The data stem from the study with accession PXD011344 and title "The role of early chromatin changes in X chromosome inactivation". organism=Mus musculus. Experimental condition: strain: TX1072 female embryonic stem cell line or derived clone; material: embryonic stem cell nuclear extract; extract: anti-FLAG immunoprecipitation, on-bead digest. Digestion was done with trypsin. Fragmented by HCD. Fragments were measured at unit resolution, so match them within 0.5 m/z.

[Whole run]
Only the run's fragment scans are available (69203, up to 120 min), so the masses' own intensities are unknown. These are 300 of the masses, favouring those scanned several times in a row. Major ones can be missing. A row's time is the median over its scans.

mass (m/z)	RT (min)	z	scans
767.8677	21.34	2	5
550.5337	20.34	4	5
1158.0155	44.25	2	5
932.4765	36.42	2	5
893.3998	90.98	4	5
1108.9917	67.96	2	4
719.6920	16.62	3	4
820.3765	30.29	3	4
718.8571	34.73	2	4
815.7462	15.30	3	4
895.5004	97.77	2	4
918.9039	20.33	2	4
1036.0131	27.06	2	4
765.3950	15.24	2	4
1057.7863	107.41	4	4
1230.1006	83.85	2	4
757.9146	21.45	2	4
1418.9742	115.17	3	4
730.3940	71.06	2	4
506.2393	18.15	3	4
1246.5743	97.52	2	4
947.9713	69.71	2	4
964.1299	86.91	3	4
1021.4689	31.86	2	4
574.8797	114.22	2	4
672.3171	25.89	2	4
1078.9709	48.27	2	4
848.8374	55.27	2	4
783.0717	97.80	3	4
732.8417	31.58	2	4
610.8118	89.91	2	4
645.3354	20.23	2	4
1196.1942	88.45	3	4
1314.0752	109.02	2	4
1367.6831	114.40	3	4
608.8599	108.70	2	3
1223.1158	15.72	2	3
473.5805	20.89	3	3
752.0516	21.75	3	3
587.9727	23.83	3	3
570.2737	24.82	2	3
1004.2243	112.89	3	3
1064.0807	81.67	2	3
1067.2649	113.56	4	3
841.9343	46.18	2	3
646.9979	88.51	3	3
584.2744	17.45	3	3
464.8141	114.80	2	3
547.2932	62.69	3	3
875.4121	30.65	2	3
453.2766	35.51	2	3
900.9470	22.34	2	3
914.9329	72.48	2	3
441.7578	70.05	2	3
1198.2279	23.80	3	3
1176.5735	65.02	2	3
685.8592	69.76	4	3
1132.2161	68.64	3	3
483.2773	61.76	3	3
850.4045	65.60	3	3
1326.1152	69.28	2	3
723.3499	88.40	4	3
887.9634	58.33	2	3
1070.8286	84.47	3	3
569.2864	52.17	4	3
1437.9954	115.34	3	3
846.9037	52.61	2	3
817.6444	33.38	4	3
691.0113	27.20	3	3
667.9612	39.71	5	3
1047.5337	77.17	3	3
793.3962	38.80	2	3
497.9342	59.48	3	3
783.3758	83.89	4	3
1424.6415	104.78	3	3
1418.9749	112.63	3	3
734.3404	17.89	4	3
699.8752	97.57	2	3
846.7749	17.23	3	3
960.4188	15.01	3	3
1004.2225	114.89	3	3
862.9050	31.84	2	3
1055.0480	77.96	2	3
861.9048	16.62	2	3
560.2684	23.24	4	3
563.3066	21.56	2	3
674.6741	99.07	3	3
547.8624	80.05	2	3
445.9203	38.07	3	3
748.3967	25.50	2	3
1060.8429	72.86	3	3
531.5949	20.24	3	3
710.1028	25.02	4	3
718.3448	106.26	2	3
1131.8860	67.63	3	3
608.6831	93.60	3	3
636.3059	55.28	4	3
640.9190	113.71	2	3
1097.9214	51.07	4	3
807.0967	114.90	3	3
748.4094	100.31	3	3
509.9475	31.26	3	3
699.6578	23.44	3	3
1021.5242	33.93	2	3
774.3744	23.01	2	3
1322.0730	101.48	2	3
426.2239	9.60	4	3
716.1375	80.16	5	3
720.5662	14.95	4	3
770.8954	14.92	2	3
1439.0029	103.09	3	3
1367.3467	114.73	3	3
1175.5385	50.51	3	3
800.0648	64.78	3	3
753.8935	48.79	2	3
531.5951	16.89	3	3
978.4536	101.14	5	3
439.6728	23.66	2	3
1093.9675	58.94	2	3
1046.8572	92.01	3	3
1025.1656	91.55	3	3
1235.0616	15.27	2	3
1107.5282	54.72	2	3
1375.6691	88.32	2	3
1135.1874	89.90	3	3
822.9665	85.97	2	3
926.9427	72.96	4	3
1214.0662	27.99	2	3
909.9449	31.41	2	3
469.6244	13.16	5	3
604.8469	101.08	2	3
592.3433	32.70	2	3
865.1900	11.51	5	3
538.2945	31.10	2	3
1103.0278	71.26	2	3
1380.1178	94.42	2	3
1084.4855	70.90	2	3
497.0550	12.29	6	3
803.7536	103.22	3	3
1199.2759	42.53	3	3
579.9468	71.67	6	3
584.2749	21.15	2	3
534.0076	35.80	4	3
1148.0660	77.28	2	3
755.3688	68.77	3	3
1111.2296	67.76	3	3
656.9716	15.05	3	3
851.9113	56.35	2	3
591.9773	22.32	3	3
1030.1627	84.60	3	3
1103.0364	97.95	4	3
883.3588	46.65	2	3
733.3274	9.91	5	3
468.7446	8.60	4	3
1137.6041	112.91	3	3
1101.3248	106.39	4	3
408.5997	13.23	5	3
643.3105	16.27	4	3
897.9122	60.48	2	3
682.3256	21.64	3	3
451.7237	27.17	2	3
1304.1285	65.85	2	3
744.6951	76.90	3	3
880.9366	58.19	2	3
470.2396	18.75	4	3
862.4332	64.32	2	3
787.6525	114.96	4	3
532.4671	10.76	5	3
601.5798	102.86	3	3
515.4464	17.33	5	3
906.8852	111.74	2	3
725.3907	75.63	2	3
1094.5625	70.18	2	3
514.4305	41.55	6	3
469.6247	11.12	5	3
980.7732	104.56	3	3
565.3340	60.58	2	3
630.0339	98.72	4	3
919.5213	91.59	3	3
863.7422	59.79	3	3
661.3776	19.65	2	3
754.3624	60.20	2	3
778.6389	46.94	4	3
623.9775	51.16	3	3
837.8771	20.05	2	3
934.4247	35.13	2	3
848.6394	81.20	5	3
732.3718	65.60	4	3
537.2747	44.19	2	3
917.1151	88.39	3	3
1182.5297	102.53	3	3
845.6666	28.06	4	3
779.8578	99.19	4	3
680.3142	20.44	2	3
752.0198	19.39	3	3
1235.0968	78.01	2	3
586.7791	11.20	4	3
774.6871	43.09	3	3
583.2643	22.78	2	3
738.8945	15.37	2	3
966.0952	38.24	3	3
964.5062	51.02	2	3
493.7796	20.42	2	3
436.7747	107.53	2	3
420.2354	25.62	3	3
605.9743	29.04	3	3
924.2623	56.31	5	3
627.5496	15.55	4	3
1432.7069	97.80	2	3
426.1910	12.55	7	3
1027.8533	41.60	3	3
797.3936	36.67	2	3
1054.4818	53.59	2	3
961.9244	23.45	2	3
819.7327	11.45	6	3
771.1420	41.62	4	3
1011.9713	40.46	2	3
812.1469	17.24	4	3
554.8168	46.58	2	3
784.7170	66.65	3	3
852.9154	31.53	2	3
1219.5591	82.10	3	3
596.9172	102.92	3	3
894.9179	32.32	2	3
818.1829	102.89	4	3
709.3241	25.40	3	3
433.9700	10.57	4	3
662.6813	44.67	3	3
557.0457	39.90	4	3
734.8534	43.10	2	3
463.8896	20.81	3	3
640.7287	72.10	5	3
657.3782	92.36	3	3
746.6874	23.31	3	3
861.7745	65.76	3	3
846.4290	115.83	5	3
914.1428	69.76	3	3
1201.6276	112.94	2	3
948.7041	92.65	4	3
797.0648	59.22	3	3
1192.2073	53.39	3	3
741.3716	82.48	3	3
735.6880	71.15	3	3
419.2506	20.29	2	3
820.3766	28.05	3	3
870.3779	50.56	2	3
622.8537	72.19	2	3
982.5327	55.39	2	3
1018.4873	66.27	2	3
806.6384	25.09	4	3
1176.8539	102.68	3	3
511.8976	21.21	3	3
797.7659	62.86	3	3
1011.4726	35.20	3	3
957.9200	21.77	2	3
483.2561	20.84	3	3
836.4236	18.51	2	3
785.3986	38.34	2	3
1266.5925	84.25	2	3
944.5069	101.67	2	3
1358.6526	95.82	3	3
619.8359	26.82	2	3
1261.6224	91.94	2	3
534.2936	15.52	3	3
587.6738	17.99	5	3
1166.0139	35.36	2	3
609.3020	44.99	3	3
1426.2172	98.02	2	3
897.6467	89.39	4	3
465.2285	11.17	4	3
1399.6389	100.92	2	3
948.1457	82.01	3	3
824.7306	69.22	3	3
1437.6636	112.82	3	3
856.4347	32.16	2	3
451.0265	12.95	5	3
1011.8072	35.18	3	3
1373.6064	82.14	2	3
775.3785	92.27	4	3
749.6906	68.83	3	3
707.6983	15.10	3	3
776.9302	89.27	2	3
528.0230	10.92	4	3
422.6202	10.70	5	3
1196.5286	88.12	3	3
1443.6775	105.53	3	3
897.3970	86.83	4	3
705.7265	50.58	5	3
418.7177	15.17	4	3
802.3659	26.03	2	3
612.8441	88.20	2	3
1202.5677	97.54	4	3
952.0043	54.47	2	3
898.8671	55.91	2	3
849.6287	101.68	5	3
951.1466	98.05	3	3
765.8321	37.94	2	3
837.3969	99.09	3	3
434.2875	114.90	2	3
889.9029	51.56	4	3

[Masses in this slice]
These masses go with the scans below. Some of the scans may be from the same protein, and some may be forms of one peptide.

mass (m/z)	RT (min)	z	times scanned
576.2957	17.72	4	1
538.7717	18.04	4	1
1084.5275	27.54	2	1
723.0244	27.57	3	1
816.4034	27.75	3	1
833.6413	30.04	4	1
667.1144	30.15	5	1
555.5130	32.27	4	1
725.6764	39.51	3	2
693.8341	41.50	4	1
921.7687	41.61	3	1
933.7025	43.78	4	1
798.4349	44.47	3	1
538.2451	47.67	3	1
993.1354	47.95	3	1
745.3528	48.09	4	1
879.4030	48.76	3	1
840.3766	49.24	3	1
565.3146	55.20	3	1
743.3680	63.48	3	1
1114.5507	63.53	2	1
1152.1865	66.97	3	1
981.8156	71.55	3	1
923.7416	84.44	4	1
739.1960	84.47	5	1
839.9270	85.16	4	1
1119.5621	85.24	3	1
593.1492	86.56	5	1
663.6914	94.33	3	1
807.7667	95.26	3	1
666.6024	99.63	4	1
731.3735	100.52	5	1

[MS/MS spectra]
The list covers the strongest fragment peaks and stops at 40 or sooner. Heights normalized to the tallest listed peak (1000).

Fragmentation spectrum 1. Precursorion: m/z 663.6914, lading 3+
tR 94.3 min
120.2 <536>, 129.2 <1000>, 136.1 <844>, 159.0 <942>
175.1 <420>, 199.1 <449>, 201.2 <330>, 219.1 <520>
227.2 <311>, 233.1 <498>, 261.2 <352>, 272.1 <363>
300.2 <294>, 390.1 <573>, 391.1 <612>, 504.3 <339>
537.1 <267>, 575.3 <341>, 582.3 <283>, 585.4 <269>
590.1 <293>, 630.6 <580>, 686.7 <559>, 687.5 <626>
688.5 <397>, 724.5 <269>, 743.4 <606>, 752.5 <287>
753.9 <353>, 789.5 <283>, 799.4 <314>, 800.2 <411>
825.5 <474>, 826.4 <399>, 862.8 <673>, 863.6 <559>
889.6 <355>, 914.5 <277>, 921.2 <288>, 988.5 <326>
Candidate sequences: {"TCWLILASIYHLGAAGATK": "90%"}
Protein: Unconventional myosin-XVIIIa (Myo18a, Q9JMH9)
Fragment assignments: y1-H2O = 129.2 | imm(Y) = 136.1 | imm(W) = 159.0 | b3 = 391.1 | b4 = 504.3 | y7 = 575.3 | y17-H2O+++ or y17-NH3+++ = 590.1 | y13++ = 630.6 | y14++ = 686.7 | y15++ = 743.4 | y16++ = 800.2 | y9 = 825.5 | y10 = 988.5

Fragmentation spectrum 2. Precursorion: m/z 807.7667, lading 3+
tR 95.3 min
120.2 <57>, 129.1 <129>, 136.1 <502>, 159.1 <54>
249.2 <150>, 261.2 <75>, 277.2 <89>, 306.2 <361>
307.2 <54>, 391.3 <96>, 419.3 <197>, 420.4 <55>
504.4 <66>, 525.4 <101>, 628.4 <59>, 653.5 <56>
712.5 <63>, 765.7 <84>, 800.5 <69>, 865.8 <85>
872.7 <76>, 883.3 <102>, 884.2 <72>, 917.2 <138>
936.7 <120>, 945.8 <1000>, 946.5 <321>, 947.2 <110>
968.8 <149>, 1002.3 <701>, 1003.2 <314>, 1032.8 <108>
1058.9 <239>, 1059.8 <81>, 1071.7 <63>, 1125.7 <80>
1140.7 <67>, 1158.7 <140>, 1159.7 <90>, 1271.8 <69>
Candidate sequences: {"AAYLLGCSLEELSSAIFKHQLK": "99%"}
Protein: Unconventional myosin-XVIIIa (Myo18a, Q9JMH9)
Fragment assignments: imm(F) = 120.2 | y1-H2O = 129.1 | imm(Y) = 136.1 | b3 = 306.2 | a4 = 391.3 | b4 = 419.3 | b4 iso1 = 420.4 | a5 = 504.4 | y4 = 525.4 | y5 = 653.5 | y13++ = 765.7 | y6 = 800.5 | y15++ = 865.8 | y16++ = 917.2 | y17-H2O++ = 936.7 | y17++ = 945.8 | y18++ = 1002.3 | y19++ = 1058.9 | y9 = 1071.7 | y10 = 1158.7 | y10 iso1 = 1159.7 | y11 = 1271.8

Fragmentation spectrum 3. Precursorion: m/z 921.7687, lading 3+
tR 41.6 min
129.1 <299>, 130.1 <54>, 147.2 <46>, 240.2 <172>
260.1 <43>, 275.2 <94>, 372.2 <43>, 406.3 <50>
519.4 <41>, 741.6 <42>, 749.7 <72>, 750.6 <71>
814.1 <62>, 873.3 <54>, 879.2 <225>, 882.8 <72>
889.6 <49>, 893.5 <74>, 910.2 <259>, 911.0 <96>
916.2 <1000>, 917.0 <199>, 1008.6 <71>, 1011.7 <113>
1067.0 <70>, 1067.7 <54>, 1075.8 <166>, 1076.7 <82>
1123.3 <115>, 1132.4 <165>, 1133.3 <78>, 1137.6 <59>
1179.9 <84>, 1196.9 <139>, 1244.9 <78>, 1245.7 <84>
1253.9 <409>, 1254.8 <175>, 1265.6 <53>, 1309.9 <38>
Candidate sequences: {"EKNEIQNRLEEDQEDMNELMKK": "99%"}
Protein: Unconventional myosin-XVIIIa (Myo18a, Q9JMH9)
Fragment assignments: y1-H2O = 129.1 | y1 = 147.2 | b2-H2O = 240.2 | y4++ = 260.1 | y2 = 275.2 | b3 = 372.2 | y3 = 406.3 | y4 = 519.4 | b13++ = 814.1 | y7 = 893.5 | precursor-H2O+++ = 916.2 | y8 = 1008.6 | y16++ = 1011.7 | y17++ = 1075.8 | b18++ or y18-H2O++ = 1123.3 | y18++ = 1132.4 | y9 = 1137.6 | b19++ = 1179.9 | y19++ = 1196.9 | y20++ = 1253.9 | y10 = 1265.6

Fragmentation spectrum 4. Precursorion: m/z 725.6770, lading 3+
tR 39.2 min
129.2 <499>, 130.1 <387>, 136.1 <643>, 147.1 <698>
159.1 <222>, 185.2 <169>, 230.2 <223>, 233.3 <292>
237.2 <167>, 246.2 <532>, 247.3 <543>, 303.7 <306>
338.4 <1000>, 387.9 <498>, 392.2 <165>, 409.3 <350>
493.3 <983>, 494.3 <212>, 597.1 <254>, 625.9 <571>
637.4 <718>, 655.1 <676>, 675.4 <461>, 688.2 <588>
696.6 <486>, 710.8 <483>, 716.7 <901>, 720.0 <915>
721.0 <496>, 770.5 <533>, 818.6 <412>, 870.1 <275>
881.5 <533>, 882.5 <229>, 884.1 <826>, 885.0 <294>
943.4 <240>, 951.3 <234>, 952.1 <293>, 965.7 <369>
Candidate sequences: no reliable match

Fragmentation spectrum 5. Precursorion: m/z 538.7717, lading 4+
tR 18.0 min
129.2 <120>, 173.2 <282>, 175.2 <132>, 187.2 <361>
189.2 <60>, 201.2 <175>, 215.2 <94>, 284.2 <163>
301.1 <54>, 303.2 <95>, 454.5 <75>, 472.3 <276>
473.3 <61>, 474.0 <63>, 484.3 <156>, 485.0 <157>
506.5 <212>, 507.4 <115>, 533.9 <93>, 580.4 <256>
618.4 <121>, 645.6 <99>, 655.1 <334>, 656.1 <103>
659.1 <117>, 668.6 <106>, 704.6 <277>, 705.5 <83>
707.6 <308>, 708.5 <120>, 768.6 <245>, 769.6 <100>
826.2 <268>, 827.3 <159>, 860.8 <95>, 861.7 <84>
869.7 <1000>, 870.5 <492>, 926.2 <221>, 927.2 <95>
Candidate sequences: {"LSTLSDQVNQRDFESEKR": "99%"}
Protein: Unconventional myosin-XVIIIa (Myo18a, Q9JMH9)
Fragment assignments: a2 = 173.2 | y1 = 175.2 | b2 = 201.2 | b3-H2O = 284.2 | y2 = 303.2 | b5-H2O = 484.3 | y8++ = 533.9 | y10++ = 655.1 | y11++ = 704.6 | y12++ = 768.6 | y13++ = 826.2 | y14++ = 869.7 | y15++ = 926.2

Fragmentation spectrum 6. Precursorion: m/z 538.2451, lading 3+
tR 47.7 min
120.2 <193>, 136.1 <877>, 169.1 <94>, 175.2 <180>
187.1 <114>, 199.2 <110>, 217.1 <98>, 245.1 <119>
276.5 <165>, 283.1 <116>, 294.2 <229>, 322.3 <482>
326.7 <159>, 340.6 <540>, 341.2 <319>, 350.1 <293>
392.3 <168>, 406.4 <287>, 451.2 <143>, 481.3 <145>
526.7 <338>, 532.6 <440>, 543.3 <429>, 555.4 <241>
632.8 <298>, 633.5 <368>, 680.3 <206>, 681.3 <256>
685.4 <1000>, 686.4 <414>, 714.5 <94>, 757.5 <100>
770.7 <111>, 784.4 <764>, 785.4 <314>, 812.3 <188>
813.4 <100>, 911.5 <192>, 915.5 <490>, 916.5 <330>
Candidate sequences: {"QGYPDHMVFSEFR": "99%"}
Protein: Unconventional myosin-XVIIIa (Myo18a, Q9JMH9)
Fragment assignments: imm(F) = 120.2 | imm(Y) = 136.1 | b2-NH3 = 169.1 | y1 = 175.2 | y2 = 322.3 | b6++ = 350.1 | b7-H2O++ = 406.4 | y3 = 451.2 | y8++ = 526.7 | precursor-H2O+++ = 532.6 | y10++ = 632.8 | b6-H2O = 680.3 | b6-NH3 = 681.3 | y5 = 685.4 | y5 iso1 = 686.4 | y11++ = 714.5 | y6 = 784.4 | y6 iso1 = 785.4 | b7-NH3 = 812.3 | b7-NH3 iso1 = 813.4 | y7 = 915.5 | y7 iso1 = 916.5

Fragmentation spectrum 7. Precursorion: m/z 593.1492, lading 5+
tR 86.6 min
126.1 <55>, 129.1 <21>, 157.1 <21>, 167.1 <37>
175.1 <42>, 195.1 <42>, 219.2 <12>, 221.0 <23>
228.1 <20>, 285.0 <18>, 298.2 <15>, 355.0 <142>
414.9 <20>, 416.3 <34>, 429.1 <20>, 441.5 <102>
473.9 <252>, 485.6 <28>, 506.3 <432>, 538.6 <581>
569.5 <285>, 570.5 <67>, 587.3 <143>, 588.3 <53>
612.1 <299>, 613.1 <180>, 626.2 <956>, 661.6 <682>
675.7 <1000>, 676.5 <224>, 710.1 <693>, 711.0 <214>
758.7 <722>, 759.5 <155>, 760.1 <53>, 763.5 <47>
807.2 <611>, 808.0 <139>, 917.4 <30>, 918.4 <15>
Candidate sequences: {"RFPADLRLPALVPPPPPALRELELQR": "99%"}
Protein: Unconventional myosin-XVIIIa (Myo18a, Q9JMH9)
Fragment assignments: a1 = 129.1 | y1-H2O = 157.1 | y1 = 175.1 | y3 = 416.3 | b8++ = 485.6 | y13+++ = 506.3 | y14+++ = 538.6 | b10++ = 569.5 | b5 = 587.3 | b5 iso1 = 588.3 | b11++ = 626.2 | y11++ = 661.6 | b12++ = 675.7 | y12++ = 710.1 | y13++ = 758.7 | b14-H2O++ = 763.5 | y14++ = 807.2

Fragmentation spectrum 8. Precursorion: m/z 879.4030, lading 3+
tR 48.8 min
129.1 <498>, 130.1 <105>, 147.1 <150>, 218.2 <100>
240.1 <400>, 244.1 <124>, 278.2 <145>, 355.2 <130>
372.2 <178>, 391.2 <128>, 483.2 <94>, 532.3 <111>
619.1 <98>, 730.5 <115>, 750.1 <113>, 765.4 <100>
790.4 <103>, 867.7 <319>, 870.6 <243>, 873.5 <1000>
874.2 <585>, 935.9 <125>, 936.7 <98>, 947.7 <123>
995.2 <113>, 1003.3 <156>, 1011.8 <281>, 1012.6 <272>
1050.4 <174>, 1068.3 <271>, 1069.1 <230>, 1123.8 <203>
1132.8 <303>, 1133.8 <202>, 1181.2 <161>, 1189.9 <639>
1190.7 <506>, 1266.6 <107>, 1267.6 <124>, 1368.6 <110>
Candidate sequences: {"EKNEIQNRLEEDQEDMNELMK selected as M+1": "60%", "EKNEIQNRLEEDQ(deam)EDMNELMK": "10%", "EKNEIQN(deam)RLEEDQEDMNELMK": "5%", "EKNEIQ(deam)NRLEEDQEDMNELMK": "5%", "other": "20%"}
Protein: Unconventional myosin-XVIIIa (Myo18a, Q9JMH9)
Fragment assignments under the best match: y1-H2O = 129.1 | y1 = 147.1 | b2-H2O = 240.1 | y2 = 278.2 | b3-NH3 = 355.2 | b3 = 372.2 | y3 = 391.2 | b4-H2O = 483.2 | b12++ = 750.1 | y6 = 765.4 | b15++ = 935.9 | y15++ = 947.7 | y16++ = 1011.8 | y17++ = 1068.3 | y18++ = 1132.8 | y19++ = 1189.9

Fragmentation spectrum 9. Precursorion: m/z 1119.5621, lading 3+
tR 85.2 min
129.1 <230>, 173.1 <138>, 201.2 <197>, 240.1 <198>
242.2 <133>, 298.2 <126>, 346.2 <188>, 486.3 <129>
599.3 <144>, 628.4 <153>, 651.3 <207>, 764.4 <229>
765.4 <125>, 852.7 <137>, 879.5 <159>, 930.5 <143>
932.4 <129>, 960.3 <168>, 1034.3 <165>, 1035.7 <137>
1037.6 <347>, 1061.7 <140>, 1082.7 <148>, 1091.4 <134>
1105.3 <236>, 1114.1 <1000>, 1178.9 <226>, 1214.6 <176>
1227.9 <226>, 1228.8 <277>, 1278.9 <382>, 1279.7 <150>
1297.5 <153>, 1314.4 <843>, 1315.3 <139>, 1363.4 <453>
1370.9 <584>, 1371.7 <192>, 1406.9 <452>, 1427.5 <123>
Candidate sequences: {"EKDMLLAEAFSLKQQMEEKDLDIAGFTQK": "90%"}
Protein: Unconventional myosin-XVIIIa (Myo18a, Q9JMH9)
Fragment assignments: y1-H2O = 129.1 | b2-H2O = 240.1 | b4-H2O = 486.3 | b5-H2O = 599.3 | y6 = 651.3 | y7 = 764.4 | y7 iso1 = 765.4 | y8 = 879.5 | b8 = 930.5 | y27+++ = 1034.3 | y18++ or b18++ = 1061.7 | y19++ = 1105.3 | y20++ = 1178.9 | y21++ = 1214.6 | y22++ = 1278.9 | b22++ = 1297.5 | y23++ = 1314.4 | y24++ = 1370.9 | y25++ = 1427.5

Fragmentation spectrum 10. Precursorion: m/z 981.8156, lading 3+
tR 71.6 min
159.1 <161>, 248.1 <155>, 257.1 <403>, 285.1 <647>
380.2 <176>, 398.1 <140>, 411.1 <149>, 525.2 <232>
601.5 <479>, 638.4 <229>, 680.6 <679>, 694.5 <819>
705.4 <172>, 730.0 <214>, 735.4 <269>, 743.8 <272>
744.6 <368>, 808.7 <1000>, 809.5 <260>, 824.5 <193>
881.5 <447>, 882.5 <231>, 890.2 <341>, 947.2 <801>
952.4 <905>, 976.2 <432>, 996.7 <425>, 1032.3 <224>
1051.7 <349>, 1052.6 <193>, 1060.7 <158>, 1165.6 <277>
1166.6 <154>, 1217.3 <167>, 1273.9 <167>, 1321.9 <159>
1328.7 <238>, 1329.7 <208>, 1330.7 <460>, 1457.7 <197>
Candidate sequences: {"HFLLGHSHGTNWVEYNVAGWLNYTK": "99%"}
Protein: Unconventional myosin-XVIIIa (Myo18a, Q9JMH9)
Fragment assignments: imm(W) = 159.1 | y2 = 248.1 | a2 = 257.1 | b2 = 285.1 | b3-H2O = 380.2 | b3 = 398.1 | y3 = 411.1 | y4 = 525.2 | b11++ = 601.5 | y5 = 638.4 | b12++ = 694.5 | b6 = 705.4 | b13++ = 743.8 | b14++ = 808.7 | y6 = 824.5 | y7 = 881.5 | y7 iso1 = 882.5 | b15++ = 890.2 | b16++ = 947.2 | y8 = 952.4 | precursor-H2O+++ = 976.2 | b17++ = 996.7 | b18++ = 1032.3 | y9 = 1051.7 | y9 iso1 = 1052.6 | b19++ = 1060.7 | y10 = 1165.6 | y10 iso1 = 1166.6 | y21++ = 1217.3 | y22++ = 1273.9 | y11 = 1328.7 | y11 iso1 = 1329.7 | y12 = 1457.7

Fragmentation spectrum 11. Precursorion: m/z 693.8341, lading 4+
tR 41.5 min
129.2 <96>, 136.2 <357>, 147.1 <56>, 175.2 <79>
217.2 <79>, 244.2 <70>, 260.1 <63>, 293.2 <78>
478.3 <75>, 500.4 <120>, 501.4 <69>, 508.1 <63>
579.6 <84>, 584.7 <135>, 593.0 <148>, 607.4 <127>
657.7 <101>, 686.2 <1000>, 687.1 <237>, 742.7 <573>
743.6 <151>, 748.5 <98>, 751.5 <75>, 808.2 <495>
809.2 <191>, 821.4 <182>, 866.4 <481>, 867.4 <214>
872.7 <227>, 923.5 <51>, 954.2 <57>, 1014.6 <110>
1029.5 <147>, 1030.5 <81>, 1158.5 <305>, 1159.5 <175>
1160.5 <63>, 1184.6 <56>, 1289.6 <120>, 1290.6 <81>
Candidate sequences: {"RTGYESGDYEMLGEGLGVKETPQQK": "99%"}
Protein: Dynactin subunit 2 (Dctn2, Q99KJ8)
Fragment assignments: a1 or y1-H2O = 129.2 | imm(Y) = 136.2 | y1 = 147.1 | b4 = 478.3 | y4 = 500.4 | y9++ = 508.1 | b10++ = 579.6 | y11++ = 593.0 | b5 = 607.4 | y12++ = 657.7 | y13++ = 686.2 | y14++ = 742.7 | b7 = 751.5 | y15++ = 808.2 | b8 = 866.4 | b8 iso1 = 867.4 | y16++ = 872.7 | y17++ = 954.2 | y9 = 1014.6 | b9 = 1029.5 | b9 iso1 = 1030.5 | b10 = 1158.5 | b10 iso1 = 1159.5 | y11 = 1184.6 | b11 = 1289.6 | b11 iso1 = 1290.6

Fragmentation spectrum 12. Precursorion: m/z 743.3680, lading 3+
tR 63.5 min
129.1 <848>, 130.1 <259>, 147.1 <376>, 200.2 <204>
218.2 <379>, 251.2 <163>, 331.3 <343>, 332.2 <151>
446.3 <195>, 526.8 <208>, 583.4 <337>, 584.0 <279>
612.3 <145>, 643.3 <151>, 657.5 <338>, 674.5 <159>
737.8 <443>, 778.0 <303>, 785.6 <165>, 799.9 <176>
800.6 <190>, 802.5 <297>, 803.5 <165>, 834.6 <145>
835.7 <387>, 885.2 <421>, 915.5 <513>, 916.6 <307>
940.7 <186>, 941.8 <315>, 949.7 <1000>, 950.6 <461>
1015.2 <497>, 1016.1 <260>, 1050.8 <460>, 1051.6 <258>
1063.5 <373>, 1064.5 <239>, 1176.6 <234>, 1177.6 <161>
Candidate sequences: {"KAMEVEMEDLHLQIDDIAK": "99%"}
Protein: Unconventional myosin-XVIIIa (Myo18a, Q9JMH9)
Fragment assignments: y1-H2O = 129.1 | y1 = 147.1 | b2 = 200.2 | y2 = 218.2 | y3 = 331.3 | y4 = 446.3 | y9++ = 526.8 | y10++ = 583.4 | b11++ = 657.5 | y6 = 674.5 | precursor-H2O+++ = 737.8 | b13++ = 778.0 | y7 = 802.5 | y7 iso1 = 803.5 | b14++ = 834.6 | y14++ = 835.7 | y15++ = 885.2 | y8 = 915.5 | y8 iso1 = 916.6 | y16-H2O++ or b16-H2O++ = 940.7 | y16++ or b16++ = 949.7 | y17++ = 1015.2 | y18++ = 1050.8 | b9 = 1063.5 | b9 iso1 = 1064.5 | b10 = 1176.6 | b10 iso1 = 1177.6

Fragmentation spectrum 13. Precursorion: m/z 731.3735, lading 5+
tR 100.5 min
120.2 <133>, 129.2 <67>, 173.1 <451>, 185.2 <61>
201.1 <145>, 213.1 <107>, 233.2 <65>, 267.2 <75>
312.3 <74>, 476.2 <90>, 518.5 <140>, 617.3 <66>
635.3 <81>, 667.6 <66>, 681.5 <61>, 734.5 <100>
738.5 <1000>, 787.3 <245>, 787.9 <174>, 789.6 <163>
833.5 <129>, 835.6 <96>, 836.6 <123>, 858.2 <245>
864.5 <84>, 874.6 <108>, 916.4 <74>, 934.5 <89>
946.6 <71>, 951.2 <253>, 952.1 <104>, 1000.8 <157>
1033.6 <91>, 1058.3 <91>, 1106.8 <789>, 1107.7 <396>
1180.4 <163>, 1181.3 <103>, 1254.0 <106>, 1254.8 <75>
Candidate sequences: {"TVPAHVETVVLFFPDVWHCLPTRSEWETLSR selected as M+1": "80%", "other": "20%"}
Protein: Cell division cycle and apoptosis regulator protein 1 (Ccar1, Q8CH18), if the peptide is right
Fragment assignments: imm(F) = 120.2 | a2 = 173.1 | b4++ = 185.2 | b2 = 201.1 | y4 = 476.2 | y16+++ = 667.6 | y11++ = 681.5 | b7 = 734.5 | y19+++ = 787.3 | y13++ = 789.6 | b8 = 835.6 | y14++ = 858.2 | b9-H2O = 916.4 | b9 = 934.5 | y15++ = 951.2 | y16++ = 1000.8 | b10 = 1033.6 | y17++ = 1058.3 | y18++ = 1106.8 | y19++ = 1180.4 | y20++ = 1254.0

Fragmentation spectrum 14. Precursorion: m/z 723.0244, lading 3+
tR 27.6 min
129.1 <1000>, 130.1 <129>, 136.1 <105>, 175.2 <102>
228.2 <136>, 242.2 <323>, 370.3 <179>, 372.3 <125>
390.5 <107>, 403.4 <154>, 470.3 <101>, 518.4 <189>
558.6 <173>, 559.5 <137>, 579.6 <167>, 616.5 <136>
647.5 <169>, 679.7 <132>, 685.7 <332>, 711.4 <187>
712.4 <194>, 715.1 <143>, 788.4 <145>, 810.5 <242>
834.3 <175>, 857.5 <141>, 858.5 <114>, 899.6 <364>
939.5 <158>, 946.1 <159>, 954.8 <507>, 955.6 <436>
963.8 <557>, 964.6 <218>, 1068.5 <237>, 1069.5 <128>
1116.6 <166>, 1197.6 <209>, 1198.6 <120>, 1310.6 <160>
Candidate sequences: {"LKQMEVQLEEEYEDKQK": "99%"}
Protein: Unconventional myosin-XVIIIa (Myo18a, Q9JMH9)
Fragment assignments: y1-H2O = 129.1 | imm(Y) = 136.1 | b2 = 242.2 | b3 = 370.3 | y3 = 403.4 | y7++ = 470.3 | y4 = 518.4 | y5 = 647.5 | b11++ or y16-H2O+++ = 679.7 | y16+++ = 685.7 | b6-H2O = 711.4 | b6-NH3 = 712.4 | y6 = 810.5 | y13++ = 834.3 | b7 = 857.5 | y14++ = 899.6 | y7 = 939.5 | y15++ = 963.8 | y8 = 1068.5 | y8 iso1 = 1069.5 | y9 = 1197.6 | y9 iso1 = 1198.6 | y10 = 1310.6

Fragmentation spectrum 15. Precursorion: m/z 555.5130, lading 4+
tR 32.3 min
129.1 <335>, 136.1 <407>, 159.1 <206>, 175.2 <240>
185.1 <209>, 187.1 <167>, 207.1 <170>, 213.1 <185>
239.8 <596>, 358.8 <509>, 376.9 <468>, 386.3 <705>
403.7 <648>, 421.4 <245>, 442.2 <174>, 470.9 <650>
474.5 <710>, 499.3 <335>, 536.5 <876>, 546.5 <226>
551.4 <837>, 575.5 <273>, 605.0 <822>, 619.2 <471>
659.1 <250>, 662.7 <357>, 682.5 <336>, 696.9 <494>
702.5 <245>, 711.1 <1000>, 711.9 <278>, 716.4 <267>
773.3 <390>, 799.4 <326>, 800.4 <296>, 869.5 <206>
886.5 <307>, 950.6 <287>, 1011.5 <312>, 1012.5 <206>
Candidate sequences: {"MYRQGYPDHMVFSEFRR": "99%"}
Protein: Unconventional myosin-XVIIIa (Myo18a, Q9JMH9)
Fragment assignments: imm(Y) = 136.1 | y1 = 175.2 | y3++ = 239.8 | y9+++ = 403.7 | y6++ or b10-H2O+++ = 421.4 | y10+++ = 442.2 | y7++ = 470.9 | y11+++ = 474.5 | y8++ = 536.5 | precursor-H2O++++ = 551.4 | y9++ = 605.0 | y10++ = 662.7 | b16+++ = 682.5 | y16+++ = 696.9 | y11++ = 711.1 | b6 = 799.4 | b8 = 1011.5 | b8 iso1 = 1012.5

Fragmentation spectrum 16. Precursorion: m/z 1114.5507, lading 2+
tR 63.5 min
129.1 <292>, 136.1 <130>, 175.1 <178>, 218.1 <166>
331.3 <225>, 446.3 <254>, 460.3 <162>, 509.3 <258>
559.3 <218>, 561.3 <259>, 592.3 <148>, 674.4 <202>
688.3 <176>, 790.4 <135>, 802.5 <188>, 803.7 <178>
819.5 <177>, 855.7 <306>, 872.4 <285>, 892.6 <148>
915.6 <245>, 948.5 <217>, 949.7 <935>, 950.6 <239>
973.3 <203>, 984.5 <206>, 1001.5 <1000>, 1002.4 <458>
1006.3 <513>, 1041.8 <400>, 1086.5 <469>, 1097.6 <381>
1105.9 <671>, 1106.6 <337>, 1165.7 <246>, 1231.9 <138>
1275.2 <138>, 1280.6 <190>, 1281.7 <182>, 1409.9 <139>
Same neutral mass as scan 12, at another charge and at about the same time. The peaks in common include scan 12's y2, y4, y6, y7 and y8.
Candidate sequences: {"KAMEVEMEDLHLQIDDIAK": "99%"}
Protein: Unconventional myosin-XVIIIa (Myo18a, Q9JMH9)
Fragment assignments: y1-H2O = 129.1 | y2 = 218.1 | y3 or b3 = 331.3 | y4 = 446.3 | b4 = 460.3 | b5 = 559.3 | y5 = 561.3 | y6 = 674.4 | b6 = 688.3 | y7 = 802.5 | b7 = 819.5 | y8 = 915.6 | b8 = 948.5 | y16++ or b16++ = 949.7 | b17++ or y17-H2O++ = 1006.3 | b18++ or y18-H2O++ = 1041.8 | precursor-H2O++ = 1105.9 | y10 = 1165.7 | y11 = 1280.6 | y11 iso1 = 1281.7 | y12 = 1409.9

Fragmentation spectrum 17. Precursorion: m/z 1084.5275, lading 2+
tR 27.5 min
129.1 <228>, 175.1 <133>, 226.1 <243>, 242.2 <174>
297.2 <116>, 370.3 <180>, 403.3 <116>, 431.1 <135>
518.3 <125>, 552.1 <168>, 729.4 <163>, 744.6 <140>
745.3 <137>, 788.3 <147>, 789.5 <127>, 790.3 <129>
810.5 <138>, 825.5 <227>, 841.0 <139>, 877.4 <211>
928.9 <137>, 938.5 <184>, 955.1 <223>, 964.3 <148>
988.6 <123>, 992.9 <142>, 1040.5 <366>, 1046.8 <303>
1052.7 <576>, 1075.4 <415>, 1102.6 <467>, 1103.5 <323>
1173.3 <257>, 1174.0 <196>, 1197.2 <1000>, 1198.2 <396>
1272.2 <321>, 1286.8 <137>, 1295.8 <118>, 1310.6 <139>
Against scan 14, this peptide measures about 0.99 Da heavier. The peaks in common include scan 14's b2, b3, y3, y4, y6, y9 and y10.
Candidate sequences: {"LKQMEVQ(deam)LEEEYEDKQK": "80%", "LKQMEVQLEEEYEDKQK selected as M+1": "15%"}
The extra dalton could be deamidation or an isotope peak.
Protein: Unconventional myosin-XVIIIa (Myo18a, Q9JMH9)
Fragment assignments under the best match: y1-H2O = 129.1 | b2 = 242.2 | b3 = 370.3 | y3 = 403.3 | y4 = 518.3 | b6 = 729.4 | y6 = 810.5 | y15-H2O++ = 955.1 | y15++ = 964.3 | precursor-H2O++ = 1075.4 | y9 = 1197.2 | y9 iso1 = 1198.2 | y10 = 1310.6

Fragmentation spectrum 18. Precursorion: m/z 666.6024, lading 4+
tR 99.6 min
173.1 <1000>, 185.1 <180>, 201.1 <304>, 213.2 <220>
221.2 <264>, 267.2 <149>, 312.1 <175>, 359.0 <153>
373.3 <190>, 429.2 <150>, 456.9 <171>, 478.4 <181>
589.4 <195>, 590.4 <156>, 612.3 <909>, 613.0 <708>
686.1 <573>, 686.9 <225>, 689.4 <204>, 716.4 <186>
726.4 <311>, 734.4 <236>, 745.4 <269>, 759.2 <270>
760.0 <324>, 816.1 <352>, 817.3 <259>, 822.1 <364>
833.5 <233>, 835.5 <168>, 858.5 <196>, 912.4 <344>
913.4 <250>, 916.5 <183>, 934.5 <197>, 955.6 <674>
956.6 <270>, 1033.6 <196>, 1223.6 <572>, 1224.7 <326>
Candidate sequences: {"TVPAHVETVVLFFPDVWHCLPTR": "99%"}
Protein: Cell division cycle and apoptosis regulator protein 1 (Ccar1, Q8CH18)
Fragment assignments: a2 = 173.1 | b4++ = 185.1 | b2 = 201.1 | y3 = 373.3 | y7++ = 456.9 | y5 = 589.4 | y10++ = 612.3 | y11++ = 686.1 | b7-H2O = 716.4 | y6 = 726.4 | b7 = 734.4 | y12++ = 759.2 | y13++ = 816.1 | y21+++ = 822.1 | b8 = 835.5 | y7 = 912.4 | y7 iso1 = 913.4 | b9-H2O = 916.5 | b9 = 934.5 | b10 = 1033.6 | y10 = 1223.6 | y10 iso1 = 1224.7

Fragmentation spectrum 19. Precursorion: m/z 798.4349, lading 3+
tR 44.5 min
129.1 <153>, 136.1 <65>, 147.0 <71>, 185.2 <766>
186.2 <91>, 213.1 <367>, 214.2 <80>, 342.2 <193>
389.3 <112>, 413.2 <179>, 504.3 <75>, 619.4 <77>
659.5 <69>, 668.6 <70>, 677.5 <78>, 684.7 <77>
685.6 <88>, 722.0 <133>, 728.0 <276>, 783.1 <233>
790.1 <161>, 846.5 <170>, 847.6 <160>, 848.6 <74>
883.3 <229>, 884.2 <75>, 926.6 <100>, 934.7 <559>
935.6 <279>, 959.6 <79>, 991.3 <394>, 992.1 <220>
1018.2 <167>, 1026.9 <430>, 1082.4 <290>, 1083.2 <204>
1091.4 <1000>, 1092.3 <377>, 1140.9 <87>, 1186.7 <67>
Candidate sequences: {"LVEALCAEHQINLIKVDDNKK": "99%"}
Protein: Small ribosomal subunit protein eS12 (Rps12, P63323)
Fragment assignments: y1-H2O = 129.1 | y1 = 147.0 | a2 = 185.2 | b2 = 213.1 | b3 = 342.2 | y3 = 389.3 | b4 = 413.2 | y4 = 504.3 | y5 = 619.4 | y18+++ = 684.7 | y19+++ = 728.0 | y13++ = 783.1 | y7 = 846.5 | y15++ = 883.3 | y16++ = 934.7 | y8 = 959.6 | y17++ = 991.3 | y18++ = 1026.9 | y19++ = 1091.4 | y20++ = 1140.9 | y10 = 1186.7

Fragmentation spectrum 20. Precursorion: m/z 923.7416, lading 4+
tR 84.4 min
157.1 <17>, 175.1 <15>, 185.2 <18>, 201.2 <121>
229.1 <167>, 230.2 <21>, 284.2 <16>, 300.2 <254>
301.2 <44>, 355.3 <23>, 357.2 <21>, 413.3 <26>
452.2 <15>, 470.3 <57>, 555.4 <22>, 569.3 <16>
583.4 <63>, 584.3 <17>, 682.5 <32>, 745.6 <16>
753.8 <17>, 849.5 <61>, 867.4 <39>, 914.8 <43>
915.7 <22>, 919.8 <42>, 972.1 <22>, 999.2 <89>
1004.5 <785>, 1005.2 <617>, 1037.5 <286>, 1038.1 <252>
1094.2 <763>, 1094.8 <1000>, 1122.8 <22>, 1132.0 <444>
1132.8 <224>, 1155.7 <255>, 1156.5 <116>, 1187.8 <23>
Candidate sequences: {"DLALGLVPGDRLVEINGQNVENKSRDEIVEMIR": "90%"}
Protein: Unconventional myosin-XVIIIa (Myo18a, Q9JMH9)
Fragment assignments: y1-H2O = 157.1 | y1 = 175.1 | a2 = 201.2 | b2 = 229.1 | b3 = 300.2 | b4 = 413.3 | b5 = 470.3 | a6 = 555.4 | b6 = 583.4 | b6 iso1 = 584.3 | b7 = 682.5 | y23+++ = 914.8 | y8 = 1004.5 | b20++ = 1038.1 | y29+++ = 1094.2 | y19++ = 1122.8 | y30+++ = 1132.0 | y31+++ = 1155.7

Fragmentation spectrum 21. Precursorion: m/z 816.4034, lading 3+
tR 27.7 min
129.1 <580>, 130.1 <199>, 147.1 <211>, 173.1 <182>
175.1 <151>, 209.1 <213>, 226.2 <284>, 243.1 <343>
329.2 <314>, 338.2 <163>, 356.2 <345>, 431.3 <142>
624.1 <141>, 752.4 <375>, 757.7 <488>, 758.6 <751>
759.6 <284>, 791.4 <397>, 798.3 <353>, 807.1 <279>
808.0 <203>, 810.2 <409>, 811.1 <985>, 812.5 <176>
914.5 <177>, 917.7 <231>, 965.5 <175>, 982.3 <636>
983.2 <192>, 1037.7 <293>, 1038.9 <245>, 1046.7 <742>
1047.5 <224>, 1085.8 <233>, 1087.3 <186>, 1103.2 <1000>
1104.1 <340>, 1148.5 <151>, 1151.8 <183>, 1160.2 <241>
Candidate sequences: {"KNKLEGDSDVDSELEDRVDGVK": "90%"}
Protein: Unconventional myosin-XVIIIa (Myo18a, Q9JMH9)
Fragment assignments: y1-H2O = 129.1 | y1 = 147.1 | b2-NH3 = 226.2 | b2 = 243.1 | y11++ = 624.1 | y17++ or y8 = 917.7 | y18++ = 982.3 | y20++ = 1103.2 | y21++ = 1160.2

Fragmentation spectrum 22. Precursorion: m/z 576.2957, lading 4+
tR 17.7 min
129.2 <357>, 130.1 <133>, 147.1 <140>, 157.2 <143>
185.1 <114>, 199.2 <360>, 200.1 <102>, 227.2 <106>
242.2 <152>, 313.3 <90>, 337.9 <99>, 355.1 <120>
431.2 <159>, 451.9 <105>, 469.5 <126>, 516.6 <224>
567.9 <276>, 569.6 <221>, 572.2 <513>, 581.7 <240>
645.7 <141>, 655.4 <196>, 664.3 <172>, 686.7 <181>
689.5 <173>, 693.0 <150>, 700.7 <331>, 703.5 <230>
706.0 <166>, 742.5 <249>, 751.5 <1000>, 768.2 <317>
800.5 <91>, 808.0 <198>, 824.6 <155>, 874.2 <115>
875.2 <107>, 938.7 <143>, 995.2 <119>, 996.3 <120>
Candidate sequences: {"RLQQELEDKMEVEQQSRR": "99%"}
Protein: Unconventional myosin-XVIIIa (Myo18a, Q9JMH9)
Fragment assignments: a1 = 129.2 | a2 = 242.2 | y2-H2O = 313.3 | y5++ = 337.9 | y10+++ = 431.2 | y7++ = 451.9 | y11+++ = 469.5 | y8++ = 516.6 | precursor-H2O++++ = 572.2 | y9++ = 581.7 | y10++ = 645.7 | b5 = 655.4 | b11++ = 700.7 | y11++ = 703.5 | b6-NH3 = 751.5 | y12++ or b6 = 768.2 | y13++ = 824.6

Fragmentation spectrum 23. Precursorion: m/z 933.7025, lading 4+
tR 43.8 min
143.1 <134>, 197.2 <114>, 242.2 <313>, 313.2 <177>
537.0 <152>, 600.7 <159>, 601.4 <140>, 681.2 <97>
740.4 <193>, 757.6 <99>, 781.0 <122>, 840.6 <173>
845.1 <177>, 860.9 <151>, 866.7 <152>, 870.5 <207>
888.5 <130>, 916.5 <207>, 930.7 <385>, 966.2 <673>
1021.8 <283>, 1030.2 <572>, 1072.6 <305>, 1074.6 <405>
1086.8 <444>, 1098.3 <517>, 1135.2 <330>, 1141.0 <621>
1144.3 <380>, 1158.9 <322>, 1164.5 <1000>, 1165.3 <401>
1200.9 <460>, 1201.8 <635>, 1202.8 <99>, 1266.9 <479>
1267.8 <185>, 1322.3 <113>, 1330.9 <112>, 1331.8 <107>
Candidate sequences: {"AAVAQASRDMAQMNDLQAQIEESNKEKQELQEK": "99%"}
Protein: Unconventional myosin-XVIIIa (Myo18a, Q9JMH9)
Fragment assignments: b2 = 143.1 | b3 = 242.2 | b4 = 313.2 | b11++ = 537.0 | b12++ = 600.7 | y11++ or y17-H2O+++ = 681.2 | b15++ = 781.0 | y21+++ = 845.1 | y14++ = 866.7 | b9 = 870.5 | y15++ = 930.7 | y16++ = 966.2 | y17++ = 1030.2 | b11 = 1072.6 | y27+++ = 1074.6 | y18++ = 1086.8 | y28+++ = 1098.3 | y29+++ = 1141.0 | y19++ = 1144.3 | y30+++ = 1164.5 | y20++ = 1200.9 | y21++ = 1266.9 | y22++ = 1330.9

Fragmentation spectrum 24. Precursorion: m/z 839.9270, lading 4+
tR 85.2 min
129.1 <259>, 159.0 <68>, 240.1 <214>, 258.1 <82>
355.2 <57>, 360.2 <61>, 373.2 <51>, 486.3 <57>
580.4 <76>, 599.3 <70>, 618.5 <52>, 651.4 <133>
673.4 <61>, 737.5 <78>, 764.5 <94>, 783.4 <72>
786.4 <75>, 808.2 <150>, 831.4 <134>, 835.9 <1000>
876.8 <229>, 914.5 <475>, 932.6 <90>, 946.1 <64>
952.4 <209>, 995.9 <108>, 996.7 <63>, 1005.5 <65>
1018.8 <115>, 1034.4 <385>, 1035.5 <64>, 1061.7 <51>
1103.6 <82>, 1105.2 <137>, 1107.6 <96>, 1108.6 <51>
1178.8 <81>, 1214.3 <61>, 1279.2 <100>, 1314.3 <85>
The same neutral mass as scan 9, in a different charge state and at about the same time. The peaks in common include that scan's y6, y7, y19++, y20++, y21++ and y23++.
Candidate sequences: {"EKDMLLAEAFSLKQQMEEKDLDIAGFTQK": "99%"}
Protein: Unconventional myosin-XVIIIa (Myo18a, Q9JMH9)
Fragment assignments: y1-H2O = 129.1 | b2-H2O = 240.1 | b2 = 258.1 | b3-H2O = 355.2 | b3 = 373.2 | b4-H2O = 486.3 | y5 = 580.4 | b5-H2O = 599.3 | y6 = 651.4 | y7 = 764.5 | y20+++ = 786.4 | precursor-H2O++++ = 835.9 | y23+++ or y15++ = 876.8 | y24+++ = 914.5 | b16++ = 932.6 | y26+++ = 995.9 | y19++ = 1105.2 | y10 = 1107.6 | y10 iso1 = 1108.6 | y20++ = 1178.8 | y21++ = 1214.3 | y23++ = 1314.3

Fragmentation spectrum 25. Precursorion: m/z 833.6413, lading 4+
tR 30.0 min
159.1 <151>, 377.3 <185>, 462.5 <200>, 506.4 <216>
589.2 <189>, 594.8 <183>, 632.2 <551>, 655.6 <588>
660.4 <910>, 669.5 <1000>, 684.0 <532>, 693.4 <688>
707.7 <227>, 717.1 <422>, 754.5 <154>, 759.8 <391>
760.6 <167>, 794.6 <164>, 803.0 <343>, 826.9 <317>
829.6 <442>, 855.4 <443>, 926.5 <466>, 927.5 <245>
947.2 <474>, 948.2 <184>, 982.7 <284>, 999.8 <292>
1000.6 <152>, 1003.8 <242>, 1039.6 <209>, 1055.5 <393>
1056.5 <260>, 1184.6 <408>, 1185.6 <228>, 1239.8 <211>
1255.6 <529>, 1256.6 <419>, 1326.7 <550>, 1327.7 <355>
Candidate sequences: {"TGEGHRREPADAKTEEQIAAEEAWYETEK": "99%"}
Protein: Unconventional myosin-XVIIIa (Myo18a, Q9JMH9)
Fragment assignments: y3 = 377.3 | b8++ = 462.5 | y4 = 506.4 | b16+++ = 589.2 | y5 or b18+++ = 669.5 | b19+++ = 693.4 | b20+++ = 717.1 | b21+++ = 759.8 | b7 = 794.6 | b22+++ = 803.0 | precursor-H2O++++ = 829.6 | y6 = 855.4 | y7 = 926.5 | y7 iso1 = 927.5 | b17++ = 947.2 | b18++ = 1003.8 | y8 = 1055.5 | y8 iso1 = 1056.5 | y9 = 1184.6 | y9 iso1 = 1185.6 | y10 = 1255.6 | y10 iso1 = 1256.6 | y11 = 1326.7 | y11 iso1 = 1327.7

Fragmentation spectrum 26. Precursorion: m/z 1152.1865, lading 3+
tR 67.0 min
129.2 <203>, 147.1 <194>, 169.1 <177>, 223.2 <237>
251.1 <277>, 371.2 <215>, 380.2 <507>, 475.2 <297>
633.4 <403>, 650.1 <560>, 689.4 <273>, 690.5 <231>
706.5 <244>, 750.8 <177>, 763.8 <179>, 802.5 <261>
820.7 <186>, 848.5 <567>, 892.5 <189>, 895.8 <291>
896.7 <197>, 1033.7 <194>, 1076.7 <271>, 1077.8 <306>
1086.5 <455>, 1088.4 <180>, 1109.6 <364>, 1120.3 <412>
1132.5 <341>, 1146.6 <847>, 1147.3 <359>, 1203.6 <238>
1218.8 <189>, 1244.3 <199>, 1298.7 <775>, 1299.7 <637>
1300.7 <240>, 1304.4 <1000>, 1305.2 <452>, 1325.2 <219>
Candidate sequences: {"PTGDFDSKPSWADQVEEEGEDDKCVTSELLK": "60%", "other": "40%"}
Protein: Eukaryotic translation initiation factor 3 subunit G (Eif3g, Q9Z1D1), if the peptide is right
Fragment assignments: y1-H2O = 129.2 | y1 = 147.1 | b4 = 371.2 | b6 = 633.4 | y8 = 892.5 | y29+++ = 1086.5 | y30+++ = 1120.3 | precursor-H2O+++ = 1146.6 | y23++ = 1304.4

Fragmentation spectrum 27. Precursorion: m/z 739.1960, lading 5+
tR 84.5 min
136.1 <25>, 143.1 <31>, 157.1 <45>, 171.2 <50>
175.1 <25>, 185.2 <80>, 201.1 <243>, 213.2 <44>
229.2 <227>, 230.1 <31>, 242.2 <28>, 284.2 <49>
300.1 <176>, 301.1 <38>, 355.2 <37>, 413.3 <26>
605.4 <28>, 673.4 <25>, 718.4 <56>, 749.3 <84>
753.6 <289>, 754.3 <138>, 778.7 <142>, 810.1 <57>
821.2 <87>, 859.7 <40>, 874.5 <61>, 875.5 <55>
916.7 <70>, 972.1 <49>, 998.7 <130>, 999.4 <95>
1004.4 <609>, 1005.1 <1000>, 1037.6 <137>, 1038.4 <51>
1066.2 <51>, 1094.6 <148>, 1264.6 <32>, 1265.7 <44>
Same neutral mass as scan 20, in a different charge state and at about the same time. Shared peaks include that scan's b2, b3, b4, b20++, y1 and y8.
Candidate sequences: {"DLALGLVPGDRLVEINGQNVENKSRDEIVEMIR": "90%"}
Protein: Unconventional myosin-XVIIIa (Myo18a, Q9JMH9)
Fragment assignments: y1-H2O = 157.1 | y1 = 175.1 | a2 = 201.1 | b2 = 229.2 | b3 = 300.1 | b4 = 413.3 | y14++ = 859.7 | y15++ = 916.7 | y8 = 1004.4 | b20++ = 1037.6 | y18++ = 1066.2

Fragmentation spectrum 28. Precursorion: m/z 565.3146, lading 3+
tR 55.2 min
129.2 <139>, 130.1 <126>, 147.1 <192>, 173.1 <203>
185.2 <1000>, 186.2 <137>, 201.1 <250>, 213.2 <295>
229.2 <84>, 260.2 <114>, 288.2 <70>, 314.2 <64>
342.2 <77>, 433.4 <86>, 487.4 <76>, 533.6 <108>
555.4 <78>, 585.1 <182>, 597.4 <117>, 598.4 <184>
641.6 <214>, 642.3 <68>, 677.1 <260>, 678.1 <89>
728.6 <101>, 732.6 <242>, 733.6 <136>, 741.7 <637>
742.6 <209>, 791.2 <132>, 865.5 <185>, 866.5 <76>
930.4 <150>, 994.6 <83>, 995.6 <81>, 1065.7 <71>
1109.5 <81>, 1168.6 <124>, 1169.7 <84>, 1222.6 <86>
Relative to scan 19, the neutral mass is about 699.36 Da lighter. The peaks in common include that scan's b2, b3 and y1. Moved by the same mass, divided by the ion's charge: scan 19's y8 to 260.2 (y2 here), y10 to 487.4 (y4 here), y13++ to 433.4 (y7++ here), y15++ to 533.6 (y9++ here), y16++ to 585.1 (y10++ here).
Candidate sequences: {"LVEALCAEHQINLIK": "99%"}
Protein: Small ribosomal subunit protein eS12 (Rps12, P63323)
Fragment assignments: y1-H2O = 129.2 | y1 = 147.1 | a2 = 185.2 | b2 = 213.2 | y2 = 260.2 | a3 = 314.2 | b3 = 342.2 | y7++ = 433.4 | y4 = 487.4 | y9++ = 533.6 | y10++ = 585.1 | y11++ = 641.6 | y12++ = 677.1 | y6 = 728.6 | y13-H2O++ = 732.6 | y13++ = 741.7 | y14++ = 791.2 | y7 = 865.5 | y7 iso1 = 866.5 | y8 = 994.6 | y9 = 1065.7 | y10 = 1168.6 | y10 iso1 = 1169.7

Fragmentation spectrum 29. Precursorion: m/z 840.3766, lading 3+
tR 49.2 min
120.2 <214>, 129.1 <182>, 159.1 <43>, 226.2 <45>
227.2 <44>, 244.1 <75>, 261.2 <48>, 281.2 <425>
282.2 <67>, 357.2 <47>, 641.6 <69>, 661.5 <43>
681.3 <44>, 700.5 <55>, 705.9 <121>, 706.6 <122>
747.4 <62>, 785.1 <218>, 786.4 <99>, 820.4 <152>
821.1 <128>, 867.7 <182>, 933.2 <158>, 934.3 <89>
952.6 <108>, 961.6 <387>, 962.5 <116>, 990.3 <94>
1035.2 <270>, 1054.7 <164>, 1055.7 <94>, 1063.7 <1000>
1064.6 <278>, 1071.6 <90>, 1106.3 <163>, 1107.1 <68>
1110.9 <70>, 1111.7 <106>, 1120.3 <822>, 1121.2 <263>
Candidate sequences: {"KVEAKKEESEESEDDMGFGLFD": "90%"}
Protein: Large ribosomal subunit protein P1 (Rplp1, P47955)
Fragment assignments: imm(F) = 120.2 | y2 = 281.2 | b3 = 357.2 | b17+++ = 641.6 | y7 = 786.4 | b15++ = 867.7 | b16++ = 933.2 | b17-H2O++ = 952.6 | b17++ = 961.6 | b18++ = 1035.2 | b19-H2O++ = 1054.7 | b19++ = 1063.7 | b20-H2O++ = 1110.9 | b20++ = 1120.3

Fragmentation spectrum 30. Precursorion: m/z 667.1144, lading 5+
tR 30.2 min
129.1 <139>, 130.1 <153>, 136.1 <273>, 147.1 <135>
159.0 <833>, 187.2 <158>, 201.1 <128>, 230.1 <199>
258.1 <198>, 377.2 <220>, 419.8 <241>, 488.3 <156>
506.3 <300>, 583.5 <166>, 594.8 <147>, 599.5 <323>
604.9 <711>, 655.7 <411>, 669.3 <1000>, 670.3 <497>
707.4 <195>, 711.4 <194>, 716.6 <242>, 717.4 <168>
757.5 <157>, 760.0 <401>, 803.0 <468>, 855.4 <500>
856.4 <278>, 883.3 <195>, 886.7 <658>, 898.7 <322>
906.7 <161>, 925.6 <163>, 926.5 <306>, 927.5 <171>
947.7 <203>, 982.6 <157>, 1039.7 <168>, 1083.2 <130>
Same neutral mass as scan 25, at another charge and at about the same time. Shared peaks include scan 25's b21+++, b22+++, y3, y4, y6 and y7.
Candidate sequences: {"TGEGHRREPADAKTEEQIAAEEAWYETEK": "90%"}
Protein: Unconventional myosin-XVIIIa (Myo18a, Q9JMH9)
Fragment assignments: y1-H2O = 129.1 | y1-NH3 = 130.1 | imm(Y) = 136.1 | y1 = 147.1 | y2-H2O = 258.1 | y3 = 377.2 | y4-H2O = 488.3 | y4 = 506.3 | y5 = 669.3 | y5 iso1 = 670.3 | b21+++ = 760.0 | b22+++ = 803.0 | y6 = 855.4 | y6 iso1 = 856.4 | b16++ = 883.3 | y23+++ = 898.7 | y7 = 926.5 | y7 iso1 = 927.5

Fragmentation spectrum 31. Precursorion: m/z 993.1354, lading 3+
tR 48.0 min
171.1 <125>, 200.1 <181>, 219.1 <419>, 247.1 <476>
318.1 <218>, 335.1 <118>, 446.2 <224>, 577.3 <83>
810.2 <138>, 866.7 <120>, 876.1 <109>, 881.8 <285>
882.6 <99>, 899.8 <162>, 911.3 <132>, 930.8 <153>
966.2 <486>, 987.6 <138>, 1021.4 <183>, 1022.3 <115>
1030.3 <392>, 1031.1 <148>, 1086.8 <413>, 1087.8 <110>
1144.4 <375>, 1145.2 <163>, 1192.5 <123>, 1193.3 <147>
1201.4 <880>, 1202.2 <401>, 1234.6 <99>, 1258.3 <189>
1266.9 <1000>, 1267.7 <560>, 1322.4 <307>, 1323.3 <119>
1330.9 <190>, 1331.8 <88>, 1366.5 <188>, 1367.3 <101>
Compared with scan 23, this peptide measures about 754.40 Da lighter. The peaks in common include that scan's y15++, y16++, y17++, y18++, y19++, y20++, y21++ and y22++. Moved by the same mass: that scan's b11 to 318.1 (b3 here).
Candidate sequences: {"DMAQMNDLQAQIEESNKEKQELQEK": "99%"}
Protein: Unconventional myosin-XVIIIa (Myo18a, Q9JMH9)
Fragment assignments: a2 = 219.1 | b2 = 247.1 | b3 = 318.1 | b4 = 446.2 | b5 = 577.3 | y13++ = 810.2 | y14++ = 866.7 | y23+++ = 911.3 | y15++ = 930.8 | y16++ = 966.2 | y17++ = 1030.3 | y18++ = 1086.8 | y19++ = 1144.4 | y20++ = 1201.4 | y21++ = 1266.9 | y22++ = 1330.9 | y23++ = 1366.5

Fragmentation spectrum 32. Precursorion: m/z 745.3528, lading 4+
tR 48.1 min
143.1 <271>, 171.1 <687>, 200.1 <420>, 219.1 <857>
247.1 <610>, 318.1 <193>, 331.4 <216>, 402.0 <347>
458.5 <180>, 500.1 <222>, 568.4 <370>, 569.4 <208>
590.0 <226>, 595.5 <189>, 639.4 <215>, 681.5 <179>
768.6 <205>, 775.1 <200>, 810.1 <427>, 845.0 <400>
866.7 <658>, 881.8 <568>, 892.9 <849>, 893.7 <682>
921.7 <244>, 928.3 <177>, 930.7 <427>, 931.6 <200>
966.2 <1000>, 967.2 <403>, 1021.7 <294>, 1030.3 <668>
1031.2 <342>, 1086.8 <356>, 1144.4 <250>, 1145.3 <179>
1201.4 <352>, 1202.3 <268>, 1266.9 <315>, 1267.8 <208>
Candidate sequences: {"DMAQMNDLQAQIEESNKEKQELQEK selected as M+1": "75%", "DMAQMNDLQAQIEESNKEKQ(deam)ELQEK": "5%", "other": "20%"}
Protein: Unconventional myosin-XVIIIa (Myo18a, Q9JMH9), if the peptide is right
Fragment assignments under the best match: a2 = 219.1 | b2 = 247.1 | b3 = 318.1 | y13++ = 810.1 | y21+++ = 845.0 | y14++ = 866.7 | y15-H2O++ = 921.7 | y15++ = 930.7 | y16++ = 966.2 | y17++ = 1030.3 | y18++ = 1086.8 | y19++ = 1144.4 | y20++ = 1201.4 | y21++ = 1266.9

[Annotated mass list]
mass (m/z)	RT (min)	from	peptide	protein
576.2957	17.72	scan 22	RLQQELEDKMEVEQQSRR	Myo18a
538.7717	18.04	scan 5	LSTLSDQVNQRDFESEKR	Myo18a
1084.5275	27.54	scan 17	LKQMEVQ(deam)LEEEYEDKQK (uncertain)	Myo18a
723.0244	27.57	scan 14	LKQMEVQLEEEYEDKQK	Myo18a
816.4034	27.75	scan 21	KNKLEGDSDVDSELEDRVDGVK	Myo18a
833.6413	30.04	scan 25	TGEGHRREPADAKTEEQIAAEEAWYETEK	Myo18a
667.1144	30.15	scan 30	TGEGHRREPADAKTEEQIAAEEAWYETEK	Myo18a
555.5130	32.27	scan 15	MYRQGYPDHMVFSEFRR	Myo18a
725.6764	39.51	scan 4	no label	-
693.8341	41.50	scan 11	RTGYESGDYEMLGEGLGVKETPQQK	Dctn2
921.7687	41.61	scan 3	EKNEIQNRLEEDQEDMNELMKK	Myo18a
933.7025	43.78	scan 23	AAVAQASRDMAQMNDLQAQIEESNKEKQELQEK	Myo18a
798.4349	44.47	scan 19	LVEALCAEHQINLIKVDDNKK	Rps12
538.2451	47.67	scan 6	QGYPDHMVFSEFR	Myo18a
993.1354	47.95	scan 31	DMAQMNDLQAQIEESNKEKQELQEK	Myo18a
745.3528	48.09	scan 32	DMAQMNDLQAQIEESNKEKQELQEK selected as M+1 (uncertain)	Myo18a, if the peptide is right
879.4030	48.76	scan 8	EKNEIQNRLEEDQEDMNELMK selected as M+1 (modification uncertain)	Myo18a
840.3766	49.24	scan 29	KVEAKKEESEESEDDMGFGLFD	Rplp1
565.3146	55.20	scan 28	LVEALCAEHQINLIK	Rps12
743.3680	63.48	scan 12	KAMEVEMEDLHLQIDDIAK	Myo18a
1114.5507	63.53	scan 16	KAMEVEMEDLHLQIDDIAK	Myo18a
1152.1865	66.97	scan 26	PTGDFDSKPSWADQVEEEGEDDKCVTSELLK (uncertain)	Eif3g, if the peptide is right
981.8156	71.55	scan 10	HFLLGHSHGTNWVEYNVAGWLNYTK	Myo18a
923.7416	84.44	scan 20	DLALGLVPGDRLVEINGQNVENKSRDEIVEMIR	Myo18a
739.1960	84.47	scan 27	DLALGLVPGDRLVEINGQNVENKSRDEIVEMIR	Myo18a
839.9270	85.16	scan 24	EKDMLLAEAFSLKQQMEEKDLDIAGFTQK	Myo18a
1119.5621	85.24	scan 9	EKDMLLAEAFSLKQQMEEKDLDIAGFTQK	Myo18a
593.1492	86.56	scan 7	RFPADLRLPALVPPPPPALRELELQR	Myo18a
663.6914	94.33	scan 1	TCWLILASIYHLGAAGATK	Myo18a
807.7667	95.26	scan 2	AAYLLGCSLEELSSAIFKHQLK	Myo18a
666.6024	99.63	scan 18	TVPAHVETVVLFFPDVWHCLPTR	Ccar1
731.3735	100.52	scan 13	TVPAHVETVVLFFPDVWHCLPTRSEWETLSR selected as M+1 (uncertain)	Ccar1, if the peptide is right

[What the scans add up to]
- Scans 1, 2, 3, 5, 6, 7, 8, 9, 10, 12, 14, 15, 16, 17, 20, 21, 22, 23, 24, 25, 27, 30 and 31: 18 peptides of Unconventional myosin-XVIIIa (Myo18a, Q9JMH9). These scans cover residues 200-225, 265-297, 323-351, 661-679, 698-719, 922-946, 1103-1119, 1384-1401, 1483-1511, 1604-1620, 1632-1649, 1703-1721, 1736-1757, 1760-1792 and 1959-1980 of its 2050 residues. Scan 32 may belong here too.
- Scans 19 and 28: 2 peptides of Small ribosomal subunit protein eS12 (Rps12, P63323). These scans cover residues 64-84 of its 132 residues.